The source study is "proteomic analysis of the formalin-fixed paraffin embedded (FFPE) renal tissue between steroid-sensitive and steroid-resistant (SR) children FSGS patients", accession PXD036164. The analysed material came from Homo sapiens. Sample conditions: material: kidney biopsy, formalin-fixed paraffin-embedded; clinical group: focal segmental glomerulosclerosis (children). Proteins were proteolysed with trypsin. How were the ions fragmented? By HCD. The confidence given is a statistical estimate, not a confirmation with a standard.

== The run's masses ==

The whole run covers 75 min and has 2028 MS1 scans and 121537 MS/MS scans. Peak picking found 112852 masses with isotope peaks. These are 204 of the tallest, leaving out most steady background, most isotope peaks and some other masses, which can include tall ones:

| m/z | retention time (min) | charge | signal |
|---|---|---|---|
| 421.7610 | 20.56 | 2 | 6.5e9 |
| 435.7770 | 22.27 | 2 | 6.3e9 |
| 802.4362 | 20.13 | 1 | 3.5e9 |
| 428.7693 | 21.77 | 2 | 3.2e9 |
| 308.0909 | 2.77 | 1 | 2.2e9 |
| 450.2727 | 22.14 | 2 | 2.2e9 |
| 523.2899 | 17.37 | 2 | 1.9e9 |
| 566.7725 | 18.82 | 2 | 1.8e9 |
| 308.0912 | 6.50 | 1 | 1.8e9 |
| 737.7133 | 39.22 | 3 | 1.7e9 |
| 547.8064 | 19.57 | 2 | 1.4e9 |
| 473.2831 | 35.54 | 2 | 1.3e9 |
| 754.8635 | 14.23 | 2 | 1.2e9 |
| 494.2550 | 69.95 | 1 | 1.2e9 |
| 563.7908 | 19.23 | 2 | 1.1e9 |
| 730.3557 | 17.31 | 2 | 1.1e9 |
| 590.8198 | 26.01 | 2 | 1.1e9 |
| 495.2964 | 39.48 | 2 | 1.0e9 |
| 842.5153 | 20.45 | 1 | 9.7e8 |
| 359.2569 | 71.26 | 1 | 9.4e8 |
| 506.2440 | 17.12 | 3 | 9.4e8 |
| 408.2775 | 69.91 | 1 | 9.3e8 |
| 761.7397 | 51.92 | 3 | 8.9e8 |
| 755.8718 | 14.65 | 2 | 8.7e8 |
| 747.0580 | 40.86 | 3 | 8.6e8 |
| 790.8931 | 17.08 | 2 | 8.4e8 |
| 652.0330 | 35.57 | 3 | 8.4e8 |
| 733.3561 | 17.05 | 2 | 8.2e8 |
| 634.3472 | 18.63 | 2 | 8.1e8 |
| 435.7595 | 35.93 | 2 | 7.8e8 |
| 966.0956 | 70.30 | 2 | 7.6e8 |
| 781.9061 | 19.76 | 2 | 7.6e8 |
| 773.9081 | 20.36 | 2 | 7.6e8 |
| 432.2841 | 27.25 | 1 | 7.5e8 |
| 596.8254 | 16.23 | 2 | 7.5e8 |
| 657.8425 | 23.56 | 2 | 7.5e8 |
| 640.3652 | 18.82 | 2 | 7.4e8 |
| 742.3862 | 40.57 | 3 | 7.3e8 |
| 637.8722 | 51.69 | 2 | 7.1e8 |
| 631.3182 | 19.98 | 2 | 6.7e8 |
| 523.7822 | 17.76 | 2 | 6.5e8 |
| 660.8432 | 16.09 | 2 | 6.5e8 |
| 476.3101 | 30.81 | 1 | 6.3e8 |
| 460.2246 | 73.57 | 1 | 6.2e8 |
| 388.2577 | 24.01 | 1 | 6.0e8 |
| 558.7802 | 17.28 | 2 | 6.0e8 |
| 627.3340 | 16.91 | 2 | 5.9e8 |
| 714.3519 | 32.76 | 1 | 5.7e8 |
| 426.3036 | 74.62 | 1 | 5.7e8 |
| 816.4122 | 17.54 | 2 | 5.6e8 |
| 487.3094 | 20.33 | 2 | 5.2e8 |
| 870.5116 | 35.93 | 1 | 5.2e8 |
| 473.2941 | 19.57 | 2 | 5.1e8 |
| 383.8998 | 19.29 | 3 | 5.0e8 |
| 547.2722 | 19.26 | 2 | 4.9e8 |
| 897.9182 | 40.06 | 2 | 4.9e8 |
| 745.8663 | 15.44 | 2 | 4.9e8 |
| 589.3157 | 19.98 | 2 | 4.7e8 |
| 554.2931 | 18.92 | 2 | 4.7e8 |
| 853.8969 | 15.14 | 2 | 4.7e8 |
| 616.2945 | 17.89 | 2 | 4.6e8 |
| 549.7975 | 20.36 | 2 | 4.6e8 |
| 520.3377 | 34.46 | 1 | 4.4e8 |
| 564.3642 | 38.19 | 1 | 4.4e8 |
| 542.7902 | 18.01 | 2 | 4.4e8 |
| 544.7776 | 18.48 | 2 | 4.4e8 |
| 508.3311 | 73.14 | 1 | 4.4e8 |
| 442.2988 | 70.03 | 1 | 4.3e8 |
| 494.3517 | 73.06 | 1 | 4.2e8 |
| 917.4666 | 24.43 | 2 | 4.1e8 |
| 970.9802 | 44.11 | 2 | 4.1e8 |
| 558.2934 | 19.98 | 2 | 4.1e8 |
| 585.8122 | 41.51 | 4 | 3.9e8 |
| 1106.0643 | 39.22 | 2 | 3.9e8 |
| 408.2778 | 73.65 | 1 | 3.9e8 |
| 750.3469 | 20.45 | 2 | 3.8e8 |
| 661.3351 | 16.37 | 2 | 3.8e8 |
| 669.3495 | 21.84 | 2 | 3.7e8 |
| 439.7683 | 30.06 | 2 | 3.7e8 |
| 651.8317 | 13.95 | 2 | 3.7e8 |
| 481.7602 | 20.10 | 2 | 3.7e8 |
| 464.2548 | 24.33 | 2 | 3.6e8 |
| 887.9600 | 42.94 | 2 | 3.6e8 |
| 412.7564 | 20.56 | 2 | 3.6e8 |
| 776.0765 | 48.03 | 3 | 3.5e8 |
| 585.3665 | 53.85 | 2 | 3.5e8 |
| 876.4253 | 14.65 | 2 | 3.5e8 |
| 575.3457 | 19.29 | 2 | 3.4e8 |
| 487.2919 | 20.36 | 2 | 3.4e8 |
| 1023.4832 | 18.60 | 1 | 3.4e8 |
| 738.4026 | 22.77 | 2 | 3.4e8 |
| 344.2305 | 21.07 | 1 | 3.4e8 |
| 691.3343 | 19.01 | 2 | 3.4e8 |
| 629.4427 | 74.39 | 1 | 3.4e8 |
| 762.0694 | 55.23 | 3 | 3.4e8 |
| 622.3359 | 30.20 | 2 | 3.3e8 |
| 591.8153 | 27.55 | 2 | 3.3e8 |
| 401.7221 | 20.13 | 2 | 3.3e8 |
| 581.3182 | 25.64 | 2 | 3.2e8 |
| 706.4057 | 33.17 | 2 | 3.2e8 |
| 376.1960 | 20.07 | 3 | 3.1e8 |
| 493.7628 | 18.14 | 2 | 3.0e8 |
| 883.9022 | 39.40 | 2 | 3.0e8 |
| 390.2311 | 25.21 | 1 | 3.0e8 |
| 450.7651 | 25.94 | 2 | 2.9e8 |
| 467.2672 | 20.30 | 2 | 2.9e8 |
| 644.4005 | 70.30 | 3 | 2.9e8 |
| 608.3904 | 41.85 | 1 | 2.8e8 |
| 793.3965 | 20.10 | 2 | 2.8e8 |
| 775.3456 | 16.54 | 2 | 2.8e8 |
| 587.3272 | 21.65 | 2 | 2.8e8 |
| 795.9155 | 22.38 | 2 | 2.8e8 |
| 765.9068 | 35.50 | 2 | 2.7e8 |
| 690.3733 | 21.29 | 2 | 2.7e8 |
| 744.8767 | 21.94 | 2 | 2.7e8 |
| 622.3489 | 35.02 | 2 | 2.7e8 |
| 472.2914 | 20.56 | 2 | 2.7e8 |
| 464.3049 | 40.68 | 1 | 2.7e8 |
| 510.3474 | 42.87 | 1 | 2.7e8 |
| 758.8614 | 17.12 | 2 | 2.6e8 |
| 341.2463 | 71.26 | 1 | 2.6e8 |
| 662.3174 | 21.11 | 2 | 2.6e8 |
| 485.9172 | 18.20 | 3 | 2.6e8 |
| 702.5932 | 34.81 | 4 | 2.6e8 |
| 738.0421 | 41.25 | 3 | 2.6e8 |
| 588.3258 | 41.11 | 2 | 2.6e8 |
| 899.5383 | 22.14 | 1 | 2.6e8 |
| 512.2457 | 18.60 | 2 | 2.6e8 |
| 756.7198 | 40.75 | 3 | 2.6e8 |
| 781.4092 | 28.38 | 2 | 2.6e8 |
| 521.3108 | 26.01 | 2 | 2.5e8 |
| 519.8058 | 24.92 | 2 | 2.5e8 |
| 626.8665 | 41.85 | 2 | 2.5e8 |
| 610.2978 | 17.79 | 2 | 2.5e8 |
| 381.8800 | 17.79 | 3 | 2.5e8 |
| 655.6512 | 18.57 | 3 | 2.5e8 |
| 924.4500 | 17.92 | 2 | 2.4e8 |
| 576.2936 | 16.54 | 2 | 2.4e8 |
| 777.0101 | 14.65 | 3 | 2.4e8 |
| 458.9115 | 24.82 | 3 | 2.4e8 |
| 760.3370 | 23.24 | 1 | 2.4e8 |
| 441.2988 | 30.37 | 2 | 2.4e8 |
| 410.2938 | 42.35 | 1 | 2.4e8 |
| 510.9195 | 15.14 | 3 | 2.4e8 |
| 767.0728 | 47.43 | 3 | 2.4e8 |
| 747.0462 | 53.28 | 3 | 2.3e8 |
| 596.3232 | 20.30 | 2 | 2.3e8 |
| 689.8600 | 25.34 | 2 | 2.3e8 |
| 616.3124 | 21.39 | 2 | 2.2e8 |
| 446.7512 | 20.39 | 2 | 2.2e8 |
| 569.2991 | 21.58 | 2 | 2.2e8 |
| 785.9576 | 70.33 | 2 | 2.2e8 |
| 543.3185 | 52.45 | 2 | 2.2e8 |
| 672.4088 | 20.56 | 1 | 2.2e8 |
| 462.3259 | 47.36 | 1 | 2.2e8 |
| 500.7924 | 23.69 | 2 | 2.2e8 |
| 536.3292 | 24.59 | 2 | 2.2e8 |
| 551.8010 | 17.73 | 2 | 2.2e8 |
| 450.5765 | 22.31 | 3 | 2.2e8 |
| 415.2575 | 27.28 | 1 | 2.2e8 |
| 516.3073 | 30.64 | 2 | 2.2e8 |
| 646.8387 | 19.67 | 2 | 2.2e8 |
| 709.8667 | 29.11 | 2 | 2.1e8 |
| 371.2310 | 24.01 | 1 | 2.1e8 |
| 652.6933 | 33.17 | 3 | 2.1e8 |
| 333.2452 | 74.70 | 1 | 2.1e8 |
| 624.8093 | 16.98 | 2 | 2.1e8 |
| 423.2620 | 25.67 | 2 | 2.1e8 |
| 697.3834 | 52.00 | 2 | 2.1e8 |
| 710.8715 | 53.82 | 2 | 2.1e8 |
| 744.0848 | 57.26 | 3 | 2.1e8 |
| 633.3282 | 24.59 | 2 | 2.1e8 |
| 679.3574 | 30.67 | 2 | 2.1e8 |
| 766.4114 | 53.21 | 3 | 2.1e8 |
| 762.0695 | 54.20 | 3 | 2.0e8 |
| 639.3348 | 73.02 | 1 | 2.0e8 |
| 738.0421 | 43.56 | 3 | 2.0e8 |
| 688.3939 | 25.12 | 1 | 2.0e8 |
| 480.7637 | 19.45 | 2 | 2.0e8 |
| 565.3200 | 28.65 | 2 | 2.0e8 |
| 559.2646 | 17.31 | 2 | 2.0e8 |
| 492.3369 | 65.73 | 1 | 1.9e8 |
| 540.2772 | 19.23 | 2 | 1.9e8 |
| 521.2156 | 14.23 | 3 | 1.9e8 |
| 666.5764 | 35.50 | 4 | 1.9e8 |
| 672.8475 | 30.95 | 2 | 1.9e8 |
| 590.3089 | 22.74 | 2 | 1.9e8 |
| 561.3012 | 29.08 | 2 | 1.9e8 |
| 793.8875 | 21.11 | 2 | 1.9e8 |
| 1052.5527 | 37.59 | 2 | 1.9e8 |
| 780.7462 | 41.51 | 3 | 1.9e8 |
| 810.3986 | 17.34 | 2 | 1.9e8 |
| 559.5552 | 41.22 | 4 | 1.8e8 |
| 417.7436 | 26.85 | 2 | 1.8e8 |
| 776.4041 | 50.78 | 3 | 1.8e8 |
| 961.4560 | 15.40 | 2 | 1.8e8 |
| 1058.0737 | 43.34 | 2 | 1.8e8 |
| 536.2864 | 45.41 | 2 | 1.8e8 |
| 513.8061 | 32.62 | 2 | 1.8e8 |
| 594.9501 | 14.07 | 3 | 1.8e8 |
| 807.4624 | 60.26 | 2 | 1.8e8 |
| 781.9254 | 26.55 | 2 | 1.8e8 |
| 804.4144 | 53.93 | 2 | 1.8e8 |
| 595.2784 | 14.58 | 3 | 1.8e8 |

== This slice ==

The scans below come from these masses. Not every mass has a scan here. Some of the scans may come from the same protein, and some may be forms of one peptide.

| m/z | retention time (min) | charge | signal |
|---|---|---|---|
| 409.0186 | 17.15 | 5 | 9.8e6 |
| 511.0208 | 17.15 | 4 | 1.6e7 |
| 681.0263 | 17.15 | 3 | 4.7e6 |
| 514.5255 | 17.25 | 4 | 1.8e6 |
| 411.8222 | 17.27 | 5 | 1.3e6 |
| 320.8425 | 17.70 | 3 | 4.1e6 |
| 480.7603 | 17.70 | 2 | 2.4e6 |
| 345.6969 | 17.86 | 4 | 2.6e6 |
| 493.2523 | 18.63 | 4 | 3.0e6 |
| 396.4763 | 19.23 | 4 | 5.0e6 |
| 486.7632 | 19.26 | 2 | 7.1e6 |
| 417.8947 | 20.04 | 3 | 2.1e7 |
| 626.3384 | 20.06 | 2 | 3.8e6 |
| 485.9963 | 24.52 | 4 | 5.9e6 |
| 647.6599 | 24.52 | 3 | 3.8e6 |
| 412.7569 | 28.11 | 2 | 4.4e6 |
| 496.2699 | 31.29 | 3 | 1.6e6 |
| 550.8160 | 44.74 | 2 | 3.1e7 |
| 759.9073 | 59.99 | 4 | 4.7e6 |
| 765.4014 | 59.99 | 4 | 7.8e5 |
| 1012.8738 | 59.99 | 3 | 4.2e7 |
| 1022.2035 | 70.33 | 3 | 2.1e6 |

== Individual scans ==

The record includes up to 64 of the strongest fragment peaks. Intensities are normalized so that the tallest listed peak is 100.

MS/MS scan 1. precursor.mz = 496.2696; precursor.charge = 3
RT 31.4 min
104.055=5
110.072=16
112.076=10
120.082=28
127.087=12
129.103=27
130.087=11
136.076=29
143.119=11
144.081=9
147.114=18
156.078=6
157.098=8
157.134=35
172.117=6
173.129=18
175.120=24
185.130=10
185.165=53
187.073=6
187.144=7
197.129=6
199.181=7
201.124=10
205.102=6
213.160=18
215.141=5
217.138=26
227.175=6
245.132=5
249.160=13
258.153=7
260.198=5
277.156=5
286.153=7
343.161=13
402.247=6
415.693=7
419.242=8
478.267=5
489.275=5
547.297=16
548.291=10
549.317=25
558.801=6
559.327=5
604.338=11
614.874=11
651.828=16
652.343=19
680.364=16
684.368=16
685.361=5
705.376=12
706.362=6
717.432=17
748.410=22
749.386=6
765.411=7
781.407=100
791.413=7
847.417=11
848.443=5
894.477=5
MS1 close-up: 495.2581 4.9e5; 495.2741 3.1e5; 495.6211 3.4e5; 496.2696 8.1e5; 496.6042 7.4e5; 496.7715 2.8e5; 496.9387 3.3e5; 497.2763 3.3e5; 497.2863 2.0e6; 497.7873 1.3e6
Explained peaks: 110.072 (H immonium) | 120.082 (F immonium) | 136.076 (Y immonium) | 157.134 (a2) | 175.120 (y1) | 185.130 (b2) | 343.161 (internal GEK(fo)) | 415.693 (y7-NH3²⁺) | 419.242 (y3) | 547.297 (y5) | 558.801 (y9²⁺) | 651.828 (y11²⁺) | 684.368 (y6) | 847.417 (y7)
Ranked matches:
#1 ALGEK(fo)LYHGAPFR: 90%
Source protein: Guanidino acid hydrolase, mitochondrial (AGMAT, Q9BSE5)

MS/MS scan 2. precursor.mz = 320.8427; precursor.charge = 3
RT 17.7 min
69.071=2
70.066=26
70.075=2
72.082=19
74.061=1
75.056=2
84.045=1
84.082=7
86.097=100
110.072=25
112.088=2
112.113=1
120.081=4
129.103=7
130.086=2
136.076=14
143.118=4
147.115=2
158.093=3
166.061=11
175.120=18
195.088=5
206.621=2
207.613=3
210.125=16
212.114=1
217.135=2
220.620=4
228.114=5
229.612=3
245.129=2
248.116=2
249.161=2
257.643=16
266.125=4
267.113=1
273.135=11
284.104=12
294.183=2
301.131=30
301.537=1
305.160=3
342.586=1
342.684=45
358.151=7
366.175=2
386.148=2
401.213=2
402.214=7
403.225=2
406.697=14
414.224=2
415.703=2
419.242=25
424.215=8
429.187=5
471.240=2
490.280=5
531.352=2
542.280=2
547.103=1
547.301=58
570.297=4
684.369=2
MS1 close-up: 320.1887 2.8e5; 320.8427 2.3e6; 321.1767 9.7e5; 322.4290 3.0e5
Compared with scan 1, this peptide measures about 526.28 Da lighter. Shared peaks include scan 1's y1, y3 and y5.
Explained peaks: 70.066 (P immonium) | 86.097 (L/I immonium) | 110.072 (H immonium) | 112.088 (R-NH3 immonium) | 120.081 (F immonium) | 136.076 (Y immonium) | 158.093 (y1-NH3) | 175.120 (y1) | 195.088 (internal HG) | 207.613 (b3²⁺) | 210.125 (y3²⁺) | 217.135 (internal PF-CO) | 245.129 (internal PF) | 249.161 (a2) | 266.125 (internal HGA) | 273.135 (internal YH-CO) | 301.131 (internal YH) | 305.160 (y2-NH3) | 342.684 (y6²⁺) | 358.151 (internal YHG) | 402.214 (y3-NH3) | 415.703 (y7-NH3²⁺) | 419.242 (y3) | 424.215 (y7²⁺) | 429.187 (internal YHGA) | 471.240 (b4) | 490.280 (y4) | 542.280 (b5) | 547.301 (y5)
Ranked matches:
#1 LYHGAPFR: 99%
Source protein: Guanidino acid hydrolase, mitochondrial (AGMAT, Q9BSE5)

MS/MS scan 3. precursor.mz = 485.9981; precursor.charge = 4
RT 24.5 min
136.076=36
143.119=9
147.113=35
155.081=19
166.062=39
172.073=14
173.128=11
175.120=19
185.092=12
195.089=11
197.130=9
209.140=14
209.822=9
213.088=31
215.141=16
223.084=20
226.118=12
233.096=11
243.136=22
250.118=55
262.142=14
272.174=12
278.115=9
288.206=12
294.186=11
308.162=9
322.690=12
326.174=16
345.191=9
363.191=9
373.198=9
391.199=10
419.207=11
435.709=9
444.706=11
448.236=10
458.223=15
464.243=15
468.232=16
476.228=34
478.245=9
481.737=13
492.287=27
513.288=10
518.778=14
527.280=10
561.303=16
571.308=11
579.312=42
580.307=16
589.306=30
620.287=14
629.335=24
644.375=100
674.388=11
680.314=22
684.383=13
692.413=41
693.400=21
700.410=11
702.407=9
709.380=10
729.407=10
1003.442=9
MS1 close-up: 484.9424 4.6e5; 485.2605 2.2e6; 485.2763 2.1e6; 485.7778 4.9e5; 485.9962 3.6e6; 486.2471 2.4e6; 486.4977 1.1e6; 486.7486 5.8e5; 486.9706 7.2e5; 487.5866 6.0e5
Explained peaks: 147.113 (y1) | 166.062 (b1) | 195.089 (a2) | 223.084 (b2) | 262.142 (y2) | 363.191 (y3) | 419.207 (b4) | 435.709 (y8-H2O²⁺) | 444.706 (y8²⁺) | 448.236 (a5) | 458.223 (b5-H2O) | 464.243 (y4) | 476.228 (b5) | 481.737 (p-NH3⁴⁺) | 527.280 (b10²⁺) | 571.308 (b6-H2O) | 589.306 (b6) | 620.287 (y11²⁺) | 680.314 (y6) | 684.383 (b7-H2O) | 702.407 (b7) | 1003.442 (y9)
Ranked matches:
#1 (fo)-HGPVGLLHVDAHTDTTDK: 80%
Source protein: Guanidino acid hydrolase, mitochondrial (AGMAT, Q9BSE5), if the peptide is right

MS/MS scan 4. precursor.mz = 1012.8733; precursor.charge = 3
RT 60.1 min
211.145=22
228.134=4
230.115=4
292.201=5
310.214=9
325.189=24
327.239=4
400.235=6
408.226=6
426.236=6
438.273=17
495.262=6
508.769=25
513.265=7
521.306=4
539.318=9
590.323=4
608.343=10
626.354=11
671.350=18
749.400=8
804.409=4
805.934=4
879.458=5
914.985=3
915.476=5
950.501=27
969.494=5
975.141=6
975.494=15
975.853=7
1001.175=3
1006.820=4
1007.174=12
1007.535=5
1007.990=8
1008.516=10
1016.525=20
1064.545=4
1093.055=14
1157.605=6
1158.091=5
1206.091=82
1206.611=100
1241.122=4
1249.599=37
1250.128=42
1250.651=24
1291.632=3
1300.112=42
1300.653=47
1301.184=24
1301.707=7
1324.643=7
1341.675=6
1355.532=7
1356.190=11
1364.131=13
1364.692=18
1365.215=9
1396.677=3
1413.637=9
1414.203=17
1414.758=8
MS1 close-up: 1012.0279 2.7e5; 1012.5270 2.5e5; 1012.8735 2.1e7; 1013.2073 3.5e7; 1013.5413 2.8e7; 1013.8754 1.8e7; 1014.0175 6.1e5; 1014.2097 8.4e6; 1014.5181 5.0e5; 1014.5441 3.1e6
Explained peaks: 211.145 (b2) | 292.201 (b3-H2O) | 310.214 (b3) | 325.189 (internal PVQ) | 400.235 (y4) | 426.236 (internal PVQT) | 438.273 (b4) | 508.769 (y10²⁺) | 513.265 (internal PVQTS) | 521.306 (b5-H2O) | 539.318 (b5) | 608.343 (b6-H2O) | 626.354 (b6) | 671.350 (y13²⁺) | 749.400 (y15²⁺) | 805.934 (y16²⁺) | 879.458 (y17²⁺) | 914.985 (y18²⁺) | 915.476 (y9) | 950.501 (y19²⁺) | 1007.174 (p-NH3³⁺) | 1016.525 (y10) | 1064.545 (y21²⁺) | 1093.055 (y22²⁺) | 1157.605 (y23²⁺) | 1241.122 (y25-NH3²⁺) | 1291.632 (y26-NH3²⁺) | 1324.643 (y13-NH3) | 1341.675 (y13)
Ranked matches:
#1 LPVQTSPEGLDAAFIGVPLDTGTSNRPGAR: 99%
Source protein: Guanidino acid hydrolase, mitochondrial (AGMAT, Q9BSE5)

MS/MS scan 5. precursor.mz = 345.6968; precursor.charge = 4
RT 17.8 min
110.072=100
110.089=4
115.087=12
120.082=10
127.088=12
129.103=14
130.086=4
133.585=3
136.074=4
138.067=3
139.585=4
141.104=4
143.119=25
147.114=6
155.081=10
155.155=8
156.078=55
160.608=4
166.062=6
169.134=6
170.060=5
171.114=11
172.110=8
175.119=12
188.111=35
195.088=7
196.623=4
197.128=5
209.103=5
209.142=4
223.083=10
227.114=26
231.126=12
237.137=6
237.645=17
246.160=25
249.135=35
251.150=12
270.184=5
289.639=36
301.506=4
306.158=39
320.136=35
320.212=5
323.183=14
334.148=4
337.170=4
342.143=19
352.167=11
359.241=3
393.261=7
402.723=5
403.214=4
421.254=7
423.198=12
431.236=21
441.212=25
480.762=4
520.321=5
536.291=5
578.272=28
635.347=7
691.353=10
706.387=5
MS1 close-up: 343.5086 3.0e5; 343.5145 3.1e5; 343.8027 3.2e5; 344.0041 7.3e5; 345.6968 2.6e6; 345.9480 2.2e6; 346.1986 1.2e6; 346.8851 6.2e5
Explained peaks: 110.072 (H immonium) | 127.088 (internal GP-CO) | 133.585 (b2²⁺) | 138.067 (y1-H2O) | 143.119 (internal GL-CO) | 155.081 (internal GP) | 156.078 (y1) | 169.134 (internal PV-CO) | 171.114 (internal GL) | 195.088 (internal HG) | 197.128 (internal PV) | 209.103 (y2-H2O) | 209.142 (internal HV-CO) | 227.114 (y2) | 231.126 (y6³⁺) | 237.137 (internal HV) | 249.135 (b2-NH3) | 251.150 (b5-H2O²⁺) | 270.184 (internal VGL) | 289.639 (y5²⁺) | 306.158 (b3-NH3) | 323.183 (b3) | 337.170 (y6-H2O²⁺) | 342.143 (y3) | 402.723 (y7²⁺) | 403.214 (b4-NH3) | 421.254 (internal GLLH) | 423.198 (y4-H2O) | 431.236 (y8²⁺) | 441.212 (y4) | 480.762 (y9²⁺) | 578.272 (y5) | 691.353 (y6)
Ranked matches:
#1 KHGPVGLLHVDAH: 99%
Source protein: Guanidino acid hydrolase, mitochondrial (AGMAT, Q9BSE5)

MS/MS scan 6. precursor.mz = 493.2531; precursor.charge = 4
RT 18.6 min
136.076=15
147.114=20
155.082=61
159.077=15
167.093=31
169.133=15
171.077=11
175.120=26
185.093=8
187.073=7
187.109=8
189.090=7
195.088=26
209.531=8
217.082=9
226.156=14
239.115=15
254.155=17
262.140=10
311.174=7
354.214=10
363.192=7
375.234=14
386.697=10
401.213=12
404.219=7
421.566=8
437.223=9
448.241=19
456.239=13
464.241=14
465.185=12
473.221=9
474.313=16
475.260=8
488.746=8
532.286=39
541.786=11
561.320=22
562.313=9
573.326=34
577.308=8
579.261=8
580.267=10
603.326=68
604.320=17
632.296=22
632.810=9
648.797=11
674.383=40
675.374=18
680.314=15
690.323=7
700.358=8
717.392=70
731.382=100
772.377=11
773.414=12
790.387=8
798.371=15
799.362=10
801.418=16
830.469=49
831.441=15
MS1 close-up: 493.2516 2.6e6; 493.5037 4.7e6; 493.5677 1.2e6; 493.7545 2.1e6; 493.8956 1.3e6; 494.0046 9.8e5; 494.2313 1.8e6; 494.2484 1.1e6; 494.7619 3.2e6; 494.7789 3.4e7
Explained peaks: 147.114 (y1) | 167.093 (a2) | 195.088 (b2) | 262.140 (y2) | 363.192 (y3) | 464.241 (y4) | 488.746 (p-H2O⁴⁺) | 541.786 (b10²⁺) | 561.320 (b6) | 577.308 (b11²⁺) | 579.261 (y5) | 580.267 (y10²⁺) | 648.797 (y11²⁺) | 680.314 (y6) | 790.387 (y14²⁺) | 799.362 (y7-H2O)
Ranked matches:
#1 HGPVGLLHVD(cam)AHTDTTDK: 30%
#2 HGPVGLLHVDAH(cam)TDTTDK: 15%
#3 HGPVGLLH(cam)VDAHTDTTDK: 15%
Localization is not certain.
Source protein: Guanidino acid hydrolase, mitochondrial (AGMAT, Q9BSE5), if the peptide is right

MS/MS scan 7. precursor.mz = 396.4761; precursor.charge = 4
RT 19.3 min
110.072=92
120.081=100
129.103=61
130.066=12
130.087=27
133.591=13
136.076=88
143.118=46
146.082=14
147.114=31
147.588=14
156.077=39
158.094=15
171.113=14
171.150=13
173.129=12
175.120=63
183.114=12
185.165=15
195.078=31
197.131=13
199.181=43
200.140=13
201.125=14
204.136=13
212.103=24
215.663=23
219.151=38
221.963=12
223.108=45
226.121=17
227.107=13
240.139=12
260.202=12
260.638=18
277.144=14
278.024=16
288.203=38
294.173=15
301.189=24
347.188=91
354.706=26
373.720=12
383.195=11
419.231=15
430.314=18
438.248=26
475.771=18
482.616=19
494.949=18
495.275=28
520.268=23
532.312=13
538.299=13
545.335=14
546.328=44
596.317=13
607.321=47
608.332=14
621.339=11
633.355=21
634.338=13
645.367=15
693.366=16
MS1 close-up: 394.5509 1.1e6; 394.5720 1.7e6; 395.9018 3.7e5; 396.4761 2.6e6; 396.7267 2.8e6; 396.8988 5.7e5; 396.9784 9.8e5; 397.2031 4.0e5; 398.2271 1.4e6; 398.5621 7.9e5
Explained peaks: 110.072 (H immonium) | 120.081 (F immonium) | 158.094 (y1-NH3) | 175.120 (y1) | 260.638 (y4²⁺) | 373.720 (y6²⁺) | 520.268 (y4) | 532.312 (b9²⁺) | 545.335 (y9²⁺) | 633.355 (y5)
Ranked matches:
#1 SFC(cam)VKSKLIAHHR: 90%
Source protein: Zinc finger protein 37A (ZNF37A, P17032)

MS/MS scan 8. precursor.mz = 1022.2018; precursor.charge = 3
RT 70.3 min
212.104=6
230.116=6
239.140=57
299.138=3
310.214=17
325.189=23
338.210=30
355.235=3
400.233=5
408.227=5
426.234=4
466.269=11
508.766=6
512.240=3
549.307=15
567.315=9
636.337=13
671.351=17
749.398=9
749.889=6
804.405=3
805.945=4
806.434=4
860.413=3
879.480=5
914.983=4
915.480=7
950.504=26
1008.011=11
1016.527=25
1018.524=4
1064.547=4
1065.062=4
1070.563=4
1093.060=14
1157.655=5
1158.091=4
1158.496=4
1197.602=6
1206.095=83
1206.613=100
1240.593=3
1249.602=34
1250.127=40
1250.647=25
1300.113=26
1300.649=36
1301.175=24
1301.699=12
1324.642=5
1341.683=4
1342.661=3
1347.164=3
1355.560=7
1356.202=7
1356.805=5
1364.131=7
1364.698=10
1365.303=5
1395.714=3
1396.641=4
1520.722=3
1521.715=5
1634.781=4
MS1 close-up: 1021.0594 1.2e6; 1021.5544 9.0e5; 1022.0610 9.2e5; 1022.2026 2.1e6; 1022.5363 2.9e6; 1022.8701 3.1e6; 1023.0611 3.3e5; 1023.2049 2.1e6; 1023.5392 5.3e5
Compared with scan 4, the neutral mass is about 27.99 Da heavier. Shared peaks include that scan's y13, y13²⁺, y15²⁺, y16²⁺, y18²⁺, y19²⁺, y21²⁺ and y22²⁺. Moved by the same mass: that scan's b4 to 466.269, b5 to 567.315.
Explained peaks: 239.140 (b2) | 310.214 (a3) | 325.189 (internal PVQ) | 338.210 (b3) | 400.233 (y4) | 426.234 (internal PVQT) | 466.269 (b4) | 508.766 (y10²⁺) | 512.240 (internal PEGLD) | 549.307 (b5-H2O) | 567.315 (b5) | 636.337 (b6-H2O) | 671.351 (y13²⁺) | 749.398 (y15²⁺) | 805.945 (y16²⁺) | 879.480 (y17²⁺) | 914.983 (y18²⁺) | 915.480 (y9) | 950.504 (y19²⁺) | 1008.011 (y20²⁺) | 1016.527 (y10) | 1064.547 (y21²⁺) | 1093.060 (y22²⁺) | 1197.602 (y24-NH3²⁺) | 1324.642 (y13-NH3) | 1341.683 (y13)
Ranked matches:
#1 (fo)-LPVQTSPEGLDAAFIGVPLDTGTSNRPGAR: 85%
Source protein: Guanidino acid hydrolase, mitochondrial (AGMAT, Q9BSE5)

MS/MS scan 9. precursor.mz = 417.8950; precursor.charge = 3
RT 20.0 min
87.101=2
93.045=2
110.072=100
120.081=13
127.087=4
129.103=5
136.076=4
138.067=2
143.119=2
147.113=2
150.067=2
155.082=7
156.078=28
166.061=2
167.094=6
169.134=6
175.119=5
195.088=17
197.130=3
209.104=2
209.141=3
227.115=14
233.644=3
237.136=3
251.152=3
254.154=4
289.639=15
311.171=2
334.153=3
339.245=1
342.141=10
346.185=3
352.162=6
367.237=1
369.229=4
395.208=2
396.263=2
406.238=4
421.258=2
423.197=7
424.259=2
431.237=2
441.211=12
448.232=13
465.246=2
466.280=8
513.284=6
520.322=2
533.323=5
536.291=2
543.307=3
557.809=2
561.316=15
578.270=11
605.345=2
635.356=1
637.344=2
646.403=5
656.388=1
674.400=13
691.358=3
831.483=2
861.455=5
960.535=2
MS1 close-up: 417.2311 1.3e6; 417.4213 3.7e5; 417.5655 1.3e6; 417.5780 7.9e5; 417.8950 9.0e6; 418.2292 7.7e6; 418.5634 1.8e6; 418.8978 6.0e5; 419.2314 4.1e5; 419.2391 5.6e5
Compared with scan 5, the neutral mass is about 128.09 Da lighter. Recurring here: scan 5's y1, y2, y3, y4, y5, y5²⁺, y6 and y8²⁺. Shifted by that mass: that scan's b3 to 195.088 (b2 here).
Explained peaks: 110.072 (H immonium) | 127.087 (internal GP-CO) | 138.067 (y1-H2O) | 155.082 (internal GP) | 156.078 (y1) | 167.094 (a2) | 169.134 (internal PV-CO) | 195.088 (b2) | 197.130 (internal PV) | 209.104 (y2-H2O) | 209.141 (internal HV-CO) | 227.115 (y2) | 237.136 (internal HV) | 251.152 (internal LH) | 289.639 (y5²⁺) | 311.171 (internal GPVG) | 342.141 (y3) | 346.185 (y6²⁺) | 352.162 (internal HVD) | 367.237 (internal PVGL) | 406.238 (b8²⁺) | 421.258 (internal GLLH) | 423.197 (y4-H2O) | 431.237 (y8²⁺) | 441.211 (y4) | 448.232 (b5) | 465.246 (internal LHVD) | 513.284 (b10²⁺) | 533.323 (a6) | 543.307 (b6-H2O) | 557.809 (y11²⁺) | 561.316 (b6) | 578.270 (y5) | 646.403 (a7) | 656.388 (b7-H2O) | 674.400 (b7) | 691.358 (y6) | 861.455 (y8) | 960.535 (y9)
Ranked matches:
#1 HGPVGLLHVDAH: 99%
Source protein: Guanidino acid hydrolase, mitochondrial (AGMAT, Q9BSE5)

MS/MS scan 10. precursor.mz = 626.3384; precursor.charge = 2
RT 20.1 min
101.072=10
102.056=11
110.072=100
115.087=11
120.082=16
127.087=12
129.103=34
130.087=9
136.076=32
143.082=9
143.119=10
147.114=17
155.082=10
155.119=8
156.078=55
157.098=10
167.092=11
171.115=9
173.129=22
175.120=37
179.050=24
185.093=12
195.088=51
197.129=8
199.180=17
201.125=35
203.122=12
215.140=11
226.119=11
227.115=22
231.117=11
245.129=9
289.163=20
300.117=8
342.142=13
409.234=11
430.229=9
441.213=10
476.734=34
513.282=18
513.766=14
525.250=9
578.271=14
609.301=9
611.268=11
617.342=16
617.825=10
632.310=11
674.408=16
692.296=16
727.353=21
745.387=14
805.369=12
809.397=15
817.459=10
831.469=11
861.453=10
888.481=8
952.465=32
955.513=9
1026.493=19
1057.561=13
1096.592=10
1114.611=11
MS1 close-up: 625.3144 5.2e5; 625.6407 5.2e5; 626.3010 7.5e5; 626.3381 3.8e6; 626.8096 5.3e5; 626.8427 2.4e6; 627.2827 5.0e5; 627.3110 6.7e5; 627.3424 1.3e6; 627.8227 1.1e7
The same neutral mass as scan 9, at another charge and at about the same time. The peaks in common include scan 9's b7, b10²⁺, y1, y2, y3, y4, y5 and y8.
Explained peaks: 110.072 (H immonium) | 156.078 (y1) | 167.092 (a2) | 195.088 (b2) | 227.115 (y2) | 342.142 (y3) | 441.213 (y4) | 513.282 (b10²⁺) | 578.271 (y5) | 617.825 (p-NH3²⁺) | 674.408 (b7) | 861.453 (y8) | 1096.592 (b11) | 1114.611 (y11)
Ranked matches:
#1 HGPVGLLHVDAH: 99%
Source protein: Guanidino acid hydrolase, mitochondrial (AGMAT, Q9BSE5)

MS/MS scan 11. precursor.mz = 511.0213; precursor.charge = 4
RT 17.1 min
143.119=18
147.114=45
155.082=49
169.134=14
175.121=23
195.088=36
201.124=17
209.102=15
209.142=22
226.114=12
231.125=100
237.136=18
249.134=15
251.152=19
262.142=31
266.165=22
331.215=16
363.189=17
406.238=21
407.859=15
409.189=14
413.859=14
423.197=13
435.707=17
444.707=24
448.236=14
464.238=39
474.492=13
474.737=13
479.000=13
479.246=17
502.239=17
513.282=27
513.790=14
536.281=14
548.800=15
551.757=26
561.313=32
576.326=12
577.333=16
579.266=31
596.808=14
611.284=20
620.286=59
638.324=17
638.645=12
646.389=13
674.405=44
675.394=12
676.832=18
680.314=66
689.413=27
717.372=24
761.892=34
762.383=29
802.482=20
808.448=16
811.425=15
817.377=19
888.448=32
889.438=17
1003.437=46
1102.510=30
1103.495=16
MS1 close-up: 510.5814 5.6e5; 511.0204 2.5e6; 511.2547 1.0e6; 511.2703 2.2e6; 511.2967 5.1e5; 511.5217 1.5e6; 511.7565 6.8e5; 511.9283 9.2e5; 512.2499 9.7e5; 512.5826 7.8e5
Against scan 5, this peptide measures about 661.30 Da heavier. Shifted by that mass, divided by the ion's charge: scan 5's y1 to 817.377 (y7 here), y3 to 1003.437 (y9 here), y4 to 1102.510 (y10 here), y5²⁺ to 620.286 (y11²⁺ here), y8²⁺ to 761.892 (y14²⁺ here).
Explained peaks: 147.114 (y1) | 155.082 (internal GP) | 195.088 (internal HG) | 209.102 (internal AH) | 209.142 (internal HV-CO) | 237.136 (internal HV) | 249.134 (b2-NH3) | 251.152 (b5-H2O²⁺) | 262.142 (y2) | 266.165 (b2) | 363.189 (y3) | 409.189 (y7²⁺) | 413.859 (y11³⁺) | 435.707 (y8-H2O²⁺) | 444.707 (y8²⁺) | 464.238 (y4) | 551.757 (y10²⁺) | 576.326 (b6) | 577.333 (b11²⁺) | 579.266 (y5) | 611.284 (y11-H2O²⁺) | 620.286 (y11²⁺) | 638.324 (y18³⁺) | 676.832 (y12²⁺) | 680.314 (y6) | 689.413 (b7) | 761.892 (y14²⁺) | 811.425 (y15²⁺) | 817.377 (y7) | 888.448 (y17²⁺) | 1003.437 (y9) | 1102.510 (y10)
Ranked matches:
#1 KHGPVGLLHVDAHTDTTDK: 99%
Source protein: Guanidino acid hydrolase, mitochondrial (AGMAT, Q9BSE5)

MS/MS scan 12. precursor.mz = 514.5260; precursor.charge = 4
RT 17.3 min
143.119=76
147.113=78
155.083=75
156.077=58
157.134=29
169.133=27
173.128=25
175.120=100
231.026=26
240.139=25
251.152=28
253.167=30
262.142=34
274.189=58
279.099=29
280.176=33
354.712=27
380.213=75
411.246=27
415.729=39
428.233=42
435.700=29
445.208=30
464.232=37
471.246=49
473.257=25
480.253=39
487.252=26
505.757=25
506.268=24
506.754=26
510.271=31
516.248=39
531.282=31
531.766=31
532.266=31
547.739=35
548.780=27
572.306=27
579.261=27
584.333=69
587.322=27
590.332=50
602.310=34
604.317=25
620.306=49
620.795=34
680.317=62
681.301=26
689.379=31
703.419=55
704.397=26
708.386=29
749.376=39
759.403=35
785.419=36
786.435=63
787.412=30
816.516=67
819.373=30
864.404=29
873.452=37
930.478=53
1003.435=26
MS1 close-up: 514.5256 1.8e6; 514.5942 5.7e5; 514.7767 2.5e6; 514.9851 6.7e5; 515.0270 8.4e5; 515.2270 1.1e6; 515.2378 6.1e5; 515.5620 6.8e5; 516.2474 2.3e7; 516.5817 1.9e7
Against scan 11, the neutral mass is about 14.02 Da heavier. Shared peaks include that scan's y1, y2, y4, y5, y6 and y9. Shifted by that mass, divided by the ion's charge: that scan's b2 to 280.176, b6 to 590.332, b7 to 703.419, b11²⁺ to 584.333.
Explained peaks: 147.113 (y1) | 262.142 (y2) | 280.176 (b2) | 435.700 (y8-H2O²⁺) | 464.232 (y4) | 510.271 (p-NH3⁴⁺) | 531.282 (b15³⁺) | 579.261 (y5) | 584.333 (b11²⁺) | 590.332 (b6) | 680.317 (y6) | 703.419 (b7) | 787.412 (b15-H2O²⁺) | 816.516 (b8) | 1003.435 (y9)
Ranked matches:
#1 K(me)HGPVGLLHVDAHTDTTDK: 90%
Source protein: Guanidino acid hydrolase, mitochondrial (AGMAT, Q9BSE5)

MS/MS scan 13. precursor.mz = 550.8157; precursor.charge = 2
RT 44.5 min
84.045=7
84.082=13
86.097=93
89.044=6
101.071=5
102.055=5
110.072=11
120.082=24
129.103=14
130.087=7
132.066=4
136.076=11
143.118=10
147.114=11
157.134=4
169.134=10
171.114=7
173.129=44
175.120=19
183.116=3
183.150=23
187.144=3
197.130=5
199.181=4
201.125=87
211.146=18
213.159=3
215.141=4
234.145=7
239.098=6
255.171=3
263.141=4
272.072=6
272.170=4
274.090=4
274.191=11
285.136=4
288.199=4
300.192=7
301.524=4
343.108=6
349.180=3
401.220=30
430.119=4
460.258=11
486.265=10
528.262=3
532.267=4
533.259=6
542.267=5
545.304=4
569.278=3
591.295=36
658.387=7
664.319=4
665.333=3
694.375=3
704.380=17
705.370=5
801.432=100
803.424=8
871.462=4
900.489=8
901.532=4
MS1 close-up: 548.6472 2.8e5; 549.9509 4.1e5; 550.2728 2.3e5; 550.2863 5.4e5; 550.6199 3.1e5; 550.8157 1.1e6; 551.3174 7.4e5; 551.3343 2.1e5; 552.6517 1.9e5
Explained peaks: 84.045 (E-H2O immonium) | 86.097 (L/I immonium) | 102.055 (E immonium) | 169.134 (internal VP-CO) | 173.129 (a2) | 175.120 (y1) | 183.116 (b2-H2O) | 183.150 (internal PL-CO) | 197.130 (internal VP) | 201.125 (b2) | 211.146 (internal PL) | 213.159 (internal LV) | 274.191 (y2) | 300.192 (b3) | 401.220 (y7²⁺) | 460.258 (y4) | 591.295 (y5) | 704.380 (y6) | 801.432 (y7)
Ranked matches:
#1 SLVPLMGEVR: 99%
Source protein: Guanidino acid hydrolase, mitochondrial (AGMAT, Q9BSE5)

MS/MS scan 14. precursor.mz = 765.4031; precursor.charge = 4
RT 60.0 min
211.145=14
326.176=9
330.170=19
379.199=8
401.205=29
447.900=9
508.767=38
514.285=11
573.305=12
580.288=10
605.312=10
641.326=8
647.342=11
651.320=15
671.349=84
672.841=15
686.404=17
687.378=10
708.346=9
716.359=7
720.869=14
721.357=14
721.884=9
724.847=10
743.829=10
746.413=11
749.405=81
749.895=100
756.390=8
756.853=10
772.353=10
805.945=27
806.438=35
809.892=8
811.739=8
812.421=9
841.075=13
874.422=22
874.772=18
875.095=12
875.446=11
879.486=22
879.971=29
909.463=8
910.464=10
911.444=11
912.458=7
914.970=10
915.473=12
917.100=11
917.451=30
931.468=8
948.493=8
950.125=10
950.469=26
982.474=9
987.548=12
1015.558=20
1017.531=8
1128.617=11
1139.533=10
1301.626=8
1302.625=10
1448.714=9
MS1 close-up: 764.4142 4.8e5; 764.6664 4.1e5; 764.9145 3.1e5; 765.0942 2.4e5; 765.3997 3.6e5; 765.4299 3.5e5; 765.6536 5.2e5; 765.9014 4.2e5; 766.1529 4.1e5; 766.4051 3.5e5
Explained peaks: none made
Ranked matches: not identified

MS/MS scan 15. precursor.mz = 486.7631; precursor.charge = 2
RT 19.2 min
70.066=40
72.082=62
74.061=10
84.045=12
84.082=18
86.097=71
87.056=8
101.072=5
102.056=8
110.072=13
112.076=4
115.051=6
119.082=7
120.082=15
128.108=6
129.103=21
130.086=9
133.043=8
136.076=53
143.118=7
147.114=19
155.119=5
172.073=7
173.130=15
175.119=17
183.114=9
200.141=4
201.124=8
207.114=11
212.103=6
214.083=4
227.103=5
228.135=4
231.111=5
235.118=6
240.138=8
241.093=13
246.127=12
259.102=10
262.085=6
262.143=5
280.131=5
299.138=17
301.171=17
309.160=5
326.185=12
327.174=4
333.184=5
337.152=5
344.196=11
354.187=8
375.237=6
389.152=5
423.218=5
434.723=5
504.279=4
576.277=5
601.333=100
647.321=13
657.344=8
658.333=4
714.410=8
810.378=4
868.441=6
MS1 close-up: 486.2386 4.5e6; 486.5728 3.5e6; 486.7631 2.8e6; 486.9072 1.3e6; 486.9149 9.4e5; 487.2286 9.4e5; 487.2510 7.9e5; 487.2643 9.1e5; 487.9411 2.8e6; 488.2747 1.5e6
Explained peaks: 70.066 (P immonium) | 84.045 (E-H2O immonium) | 86.097 (L/I immonium) | 87.056 (a2) | 102.056 (E immonium) | 115.051 (b2) | 172.073 (b3) | 175.119 (y1) | 231.111 (a4) | 241.093 (b4-H2O) | 259.102 (b4) | 301.171 (y5²⁺) | 375.237 (y3) | 504.279 (y4) | 601.333 (y5) | 714.410 (y6)
Ranked matches:
#1 GGGSLPESLR: 99%
Source protein: UDP-glucose 4-epimerase (GALE, Q14376)

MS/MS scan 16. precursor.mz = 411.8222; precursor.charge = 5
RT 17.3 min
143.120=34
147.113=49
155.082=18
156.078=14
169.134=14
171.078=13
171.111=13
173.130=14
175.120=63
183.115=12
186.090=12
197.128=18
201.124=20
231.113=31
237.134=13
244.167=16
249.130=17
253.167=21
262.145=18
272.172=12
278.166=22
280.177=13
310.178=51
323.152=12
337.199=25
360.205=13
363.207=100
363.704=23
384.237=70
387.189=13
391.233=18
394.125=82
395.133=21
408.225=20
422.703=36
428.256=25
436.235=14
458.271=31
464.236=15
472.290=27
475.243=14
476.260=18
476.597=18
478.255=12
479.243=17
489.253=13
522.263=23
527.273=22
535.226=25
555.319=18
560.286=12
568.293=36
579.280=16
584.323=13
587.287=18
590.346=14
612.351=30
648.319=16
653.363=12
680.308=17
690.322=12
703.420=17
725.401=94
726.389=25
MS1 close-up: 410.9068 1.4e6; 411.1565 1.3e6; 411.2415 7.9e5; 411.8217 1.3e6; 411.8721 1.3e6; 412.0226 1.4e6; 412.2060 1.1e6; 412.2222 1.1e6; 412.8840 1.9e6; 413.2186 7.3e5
Explained peaks: 147.113 (y1) | 262.145 (y2) | 280.177 (b2) | 337.199 (b3) | 464.236 (y4) | 489.253 (y13³⁺) | 590.346 (b6) | 680.308 (y6) | 703.420 (b7)
Ranked matches:
#1 K(me)HGPVGLLHVDAHTDTTDK: 40%
Source protein: Guanidino acid hydrolase, mitochondrial (AGMAT, Q9BSE5), if the peptide is right

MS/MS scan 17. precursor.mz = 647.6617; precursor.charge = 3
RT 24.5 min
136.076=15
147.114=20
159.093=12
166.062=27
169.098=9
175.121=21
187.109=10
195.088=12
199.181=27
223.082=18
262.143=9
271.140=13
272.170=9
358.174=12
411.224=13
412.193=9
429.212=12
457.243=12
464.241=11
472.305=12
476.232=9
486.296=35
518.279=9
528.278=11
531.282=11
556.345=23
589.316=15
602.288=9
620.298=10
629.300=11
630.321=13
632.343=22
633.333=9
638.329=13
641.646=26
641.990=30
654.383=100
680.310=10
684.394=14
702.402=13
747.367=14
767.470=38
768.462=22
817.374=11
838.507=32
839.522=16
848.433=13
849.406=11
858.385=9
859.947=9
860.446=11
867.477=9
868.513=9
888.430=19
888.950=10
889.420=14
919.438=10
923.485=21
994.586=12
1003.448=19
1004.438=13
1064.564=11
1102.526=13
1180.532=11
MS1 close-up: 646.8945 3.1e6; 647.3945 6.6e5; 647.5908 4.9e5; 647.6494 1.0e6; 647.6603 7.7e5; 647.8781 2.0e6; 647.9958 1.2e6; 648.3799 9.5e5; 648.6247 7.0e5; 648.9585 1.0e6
Relative to scan 11, this peptide measures about 100.09 Da lighter. Shared peaks include that scan's y1, y2, y4, y6, y7, y9, y10 and y11²⁺. Moved by the same mass: that scan's b6 to 476.232 (b5 here), b7 to 589.316 (b6 here).
Explained peaks: 147.114 (y1) | 166.062 (b1) | 195.088 (a2) | 223.082 (b2) | 262.143 (y2) | 411.224 (b8-H2O²⁺) | 464.241 (y4) | 476.232 (b5) | 518.279 (b10-H2O²⁺) | 589.316 (b6) | 620.298 (y11²⁺) | 641.646 (p-H2O³⁺) | 641.990 (p-NH3³⁺) | 680.310 (y6) | 684.394 (b7-H2O) | 702.402 (b7) | 817.374 (y7) | 859.947 (y16²⁺) | 860.446 (y16²⁺+i) | 888.430 (y8) | 1003.448 (y9) | 1102.526 (y10)
Ranked matches:
#1 (fo)-HGPVGLLHVDAHTDTTDK: 85%
Source protein: Guanidino acid hydrolase, mitochondrial (AGMAT, Q9BSE5)

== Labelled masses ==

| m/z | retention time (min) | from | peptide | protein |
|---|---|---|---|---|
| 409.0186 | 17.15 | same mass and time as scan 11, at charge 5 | KHGPVGLLHVDAHTDTTDK | AGMAT |
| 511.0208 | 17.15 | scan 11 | KHGPVGLLHVDAHTDTTDK | AGMAT |
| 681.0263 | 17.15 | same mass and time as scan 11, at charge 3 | KHGPVGLLHVDAHTDTTDK | AGMAT |
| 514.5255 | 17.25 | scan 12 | K(me)HGPVGLLHVDAHTDTTDK | AGMAT |
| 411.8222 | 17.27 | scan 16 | K(me)HGPVGLLHVDAHTDTTDK (only a guess) | AGMAT, if the peptide is right |
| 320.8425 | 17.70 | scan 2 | LYHGAPFR | AGMAT |
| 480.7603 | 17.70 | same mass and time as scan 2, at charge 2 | LYHGAPFR | AGMAT |
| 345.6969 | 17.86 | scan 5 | KHGPVGLLHVDAH | AGMAT |
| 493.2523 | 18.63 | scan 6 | HGPVGLLHVD(cam)AHTDTTDK (only a guess) | AGMAT, if the peptide is right |
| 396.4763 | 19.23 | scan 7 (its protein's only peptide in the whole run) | SFC(cam)VKSKLIAHHR | ZNF37A (rests on one peptide) |
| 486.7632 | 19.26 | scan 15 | GGGSLPESLR | GALE |
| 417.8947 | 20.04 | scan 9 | HGPVGLLHVDAH | AGMAT |
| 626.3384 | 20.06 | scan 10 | HGPVGLLHVDAH | AGMAT |
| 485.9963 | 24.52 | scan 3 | (fo)-HGPVGLLHVDAHTDTTDK (uncertain) | AGMAT, if the peptide is right |
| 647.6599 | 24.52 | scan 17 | (fo)-HGPVGLLHVDAHTDTTDK | AGMAT |
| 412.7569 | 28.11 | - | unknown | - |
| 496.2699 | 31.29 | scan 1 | ALGEK(fo)LYHGAPFR | AGMAT |
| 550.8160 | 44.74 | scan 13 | SLVPLMGEVR | AGMAT |
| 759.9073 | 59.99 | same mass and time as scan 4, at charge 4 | LPVQTSPEGLDAAFIGVPLDTGTSNRPGAR | AGMAT |
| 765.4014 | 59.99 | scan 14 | unknown | - |
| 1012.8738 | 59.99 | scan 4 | LPVQTSPEGLDAAFIGVPLDTGTSNRPGAR | AGMAT |
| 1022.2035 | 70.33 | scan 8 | (fo)-LPVQTSPEGLDAAFIGVPLDTGTSNRPGAR | AGMAT |

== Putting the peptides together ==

- Scans 1, 2, 4, 5, 8, 9, 10, 11, 12, 13 and 17: 8 peptides of Guanidino acid hydrolase, mitochondrial (AGMAT, Q9BSE5). These scans cover residues 62-91, 175-206 and 254-263 of its 352 residues. Scans 3, 6 and 16 may belong here too.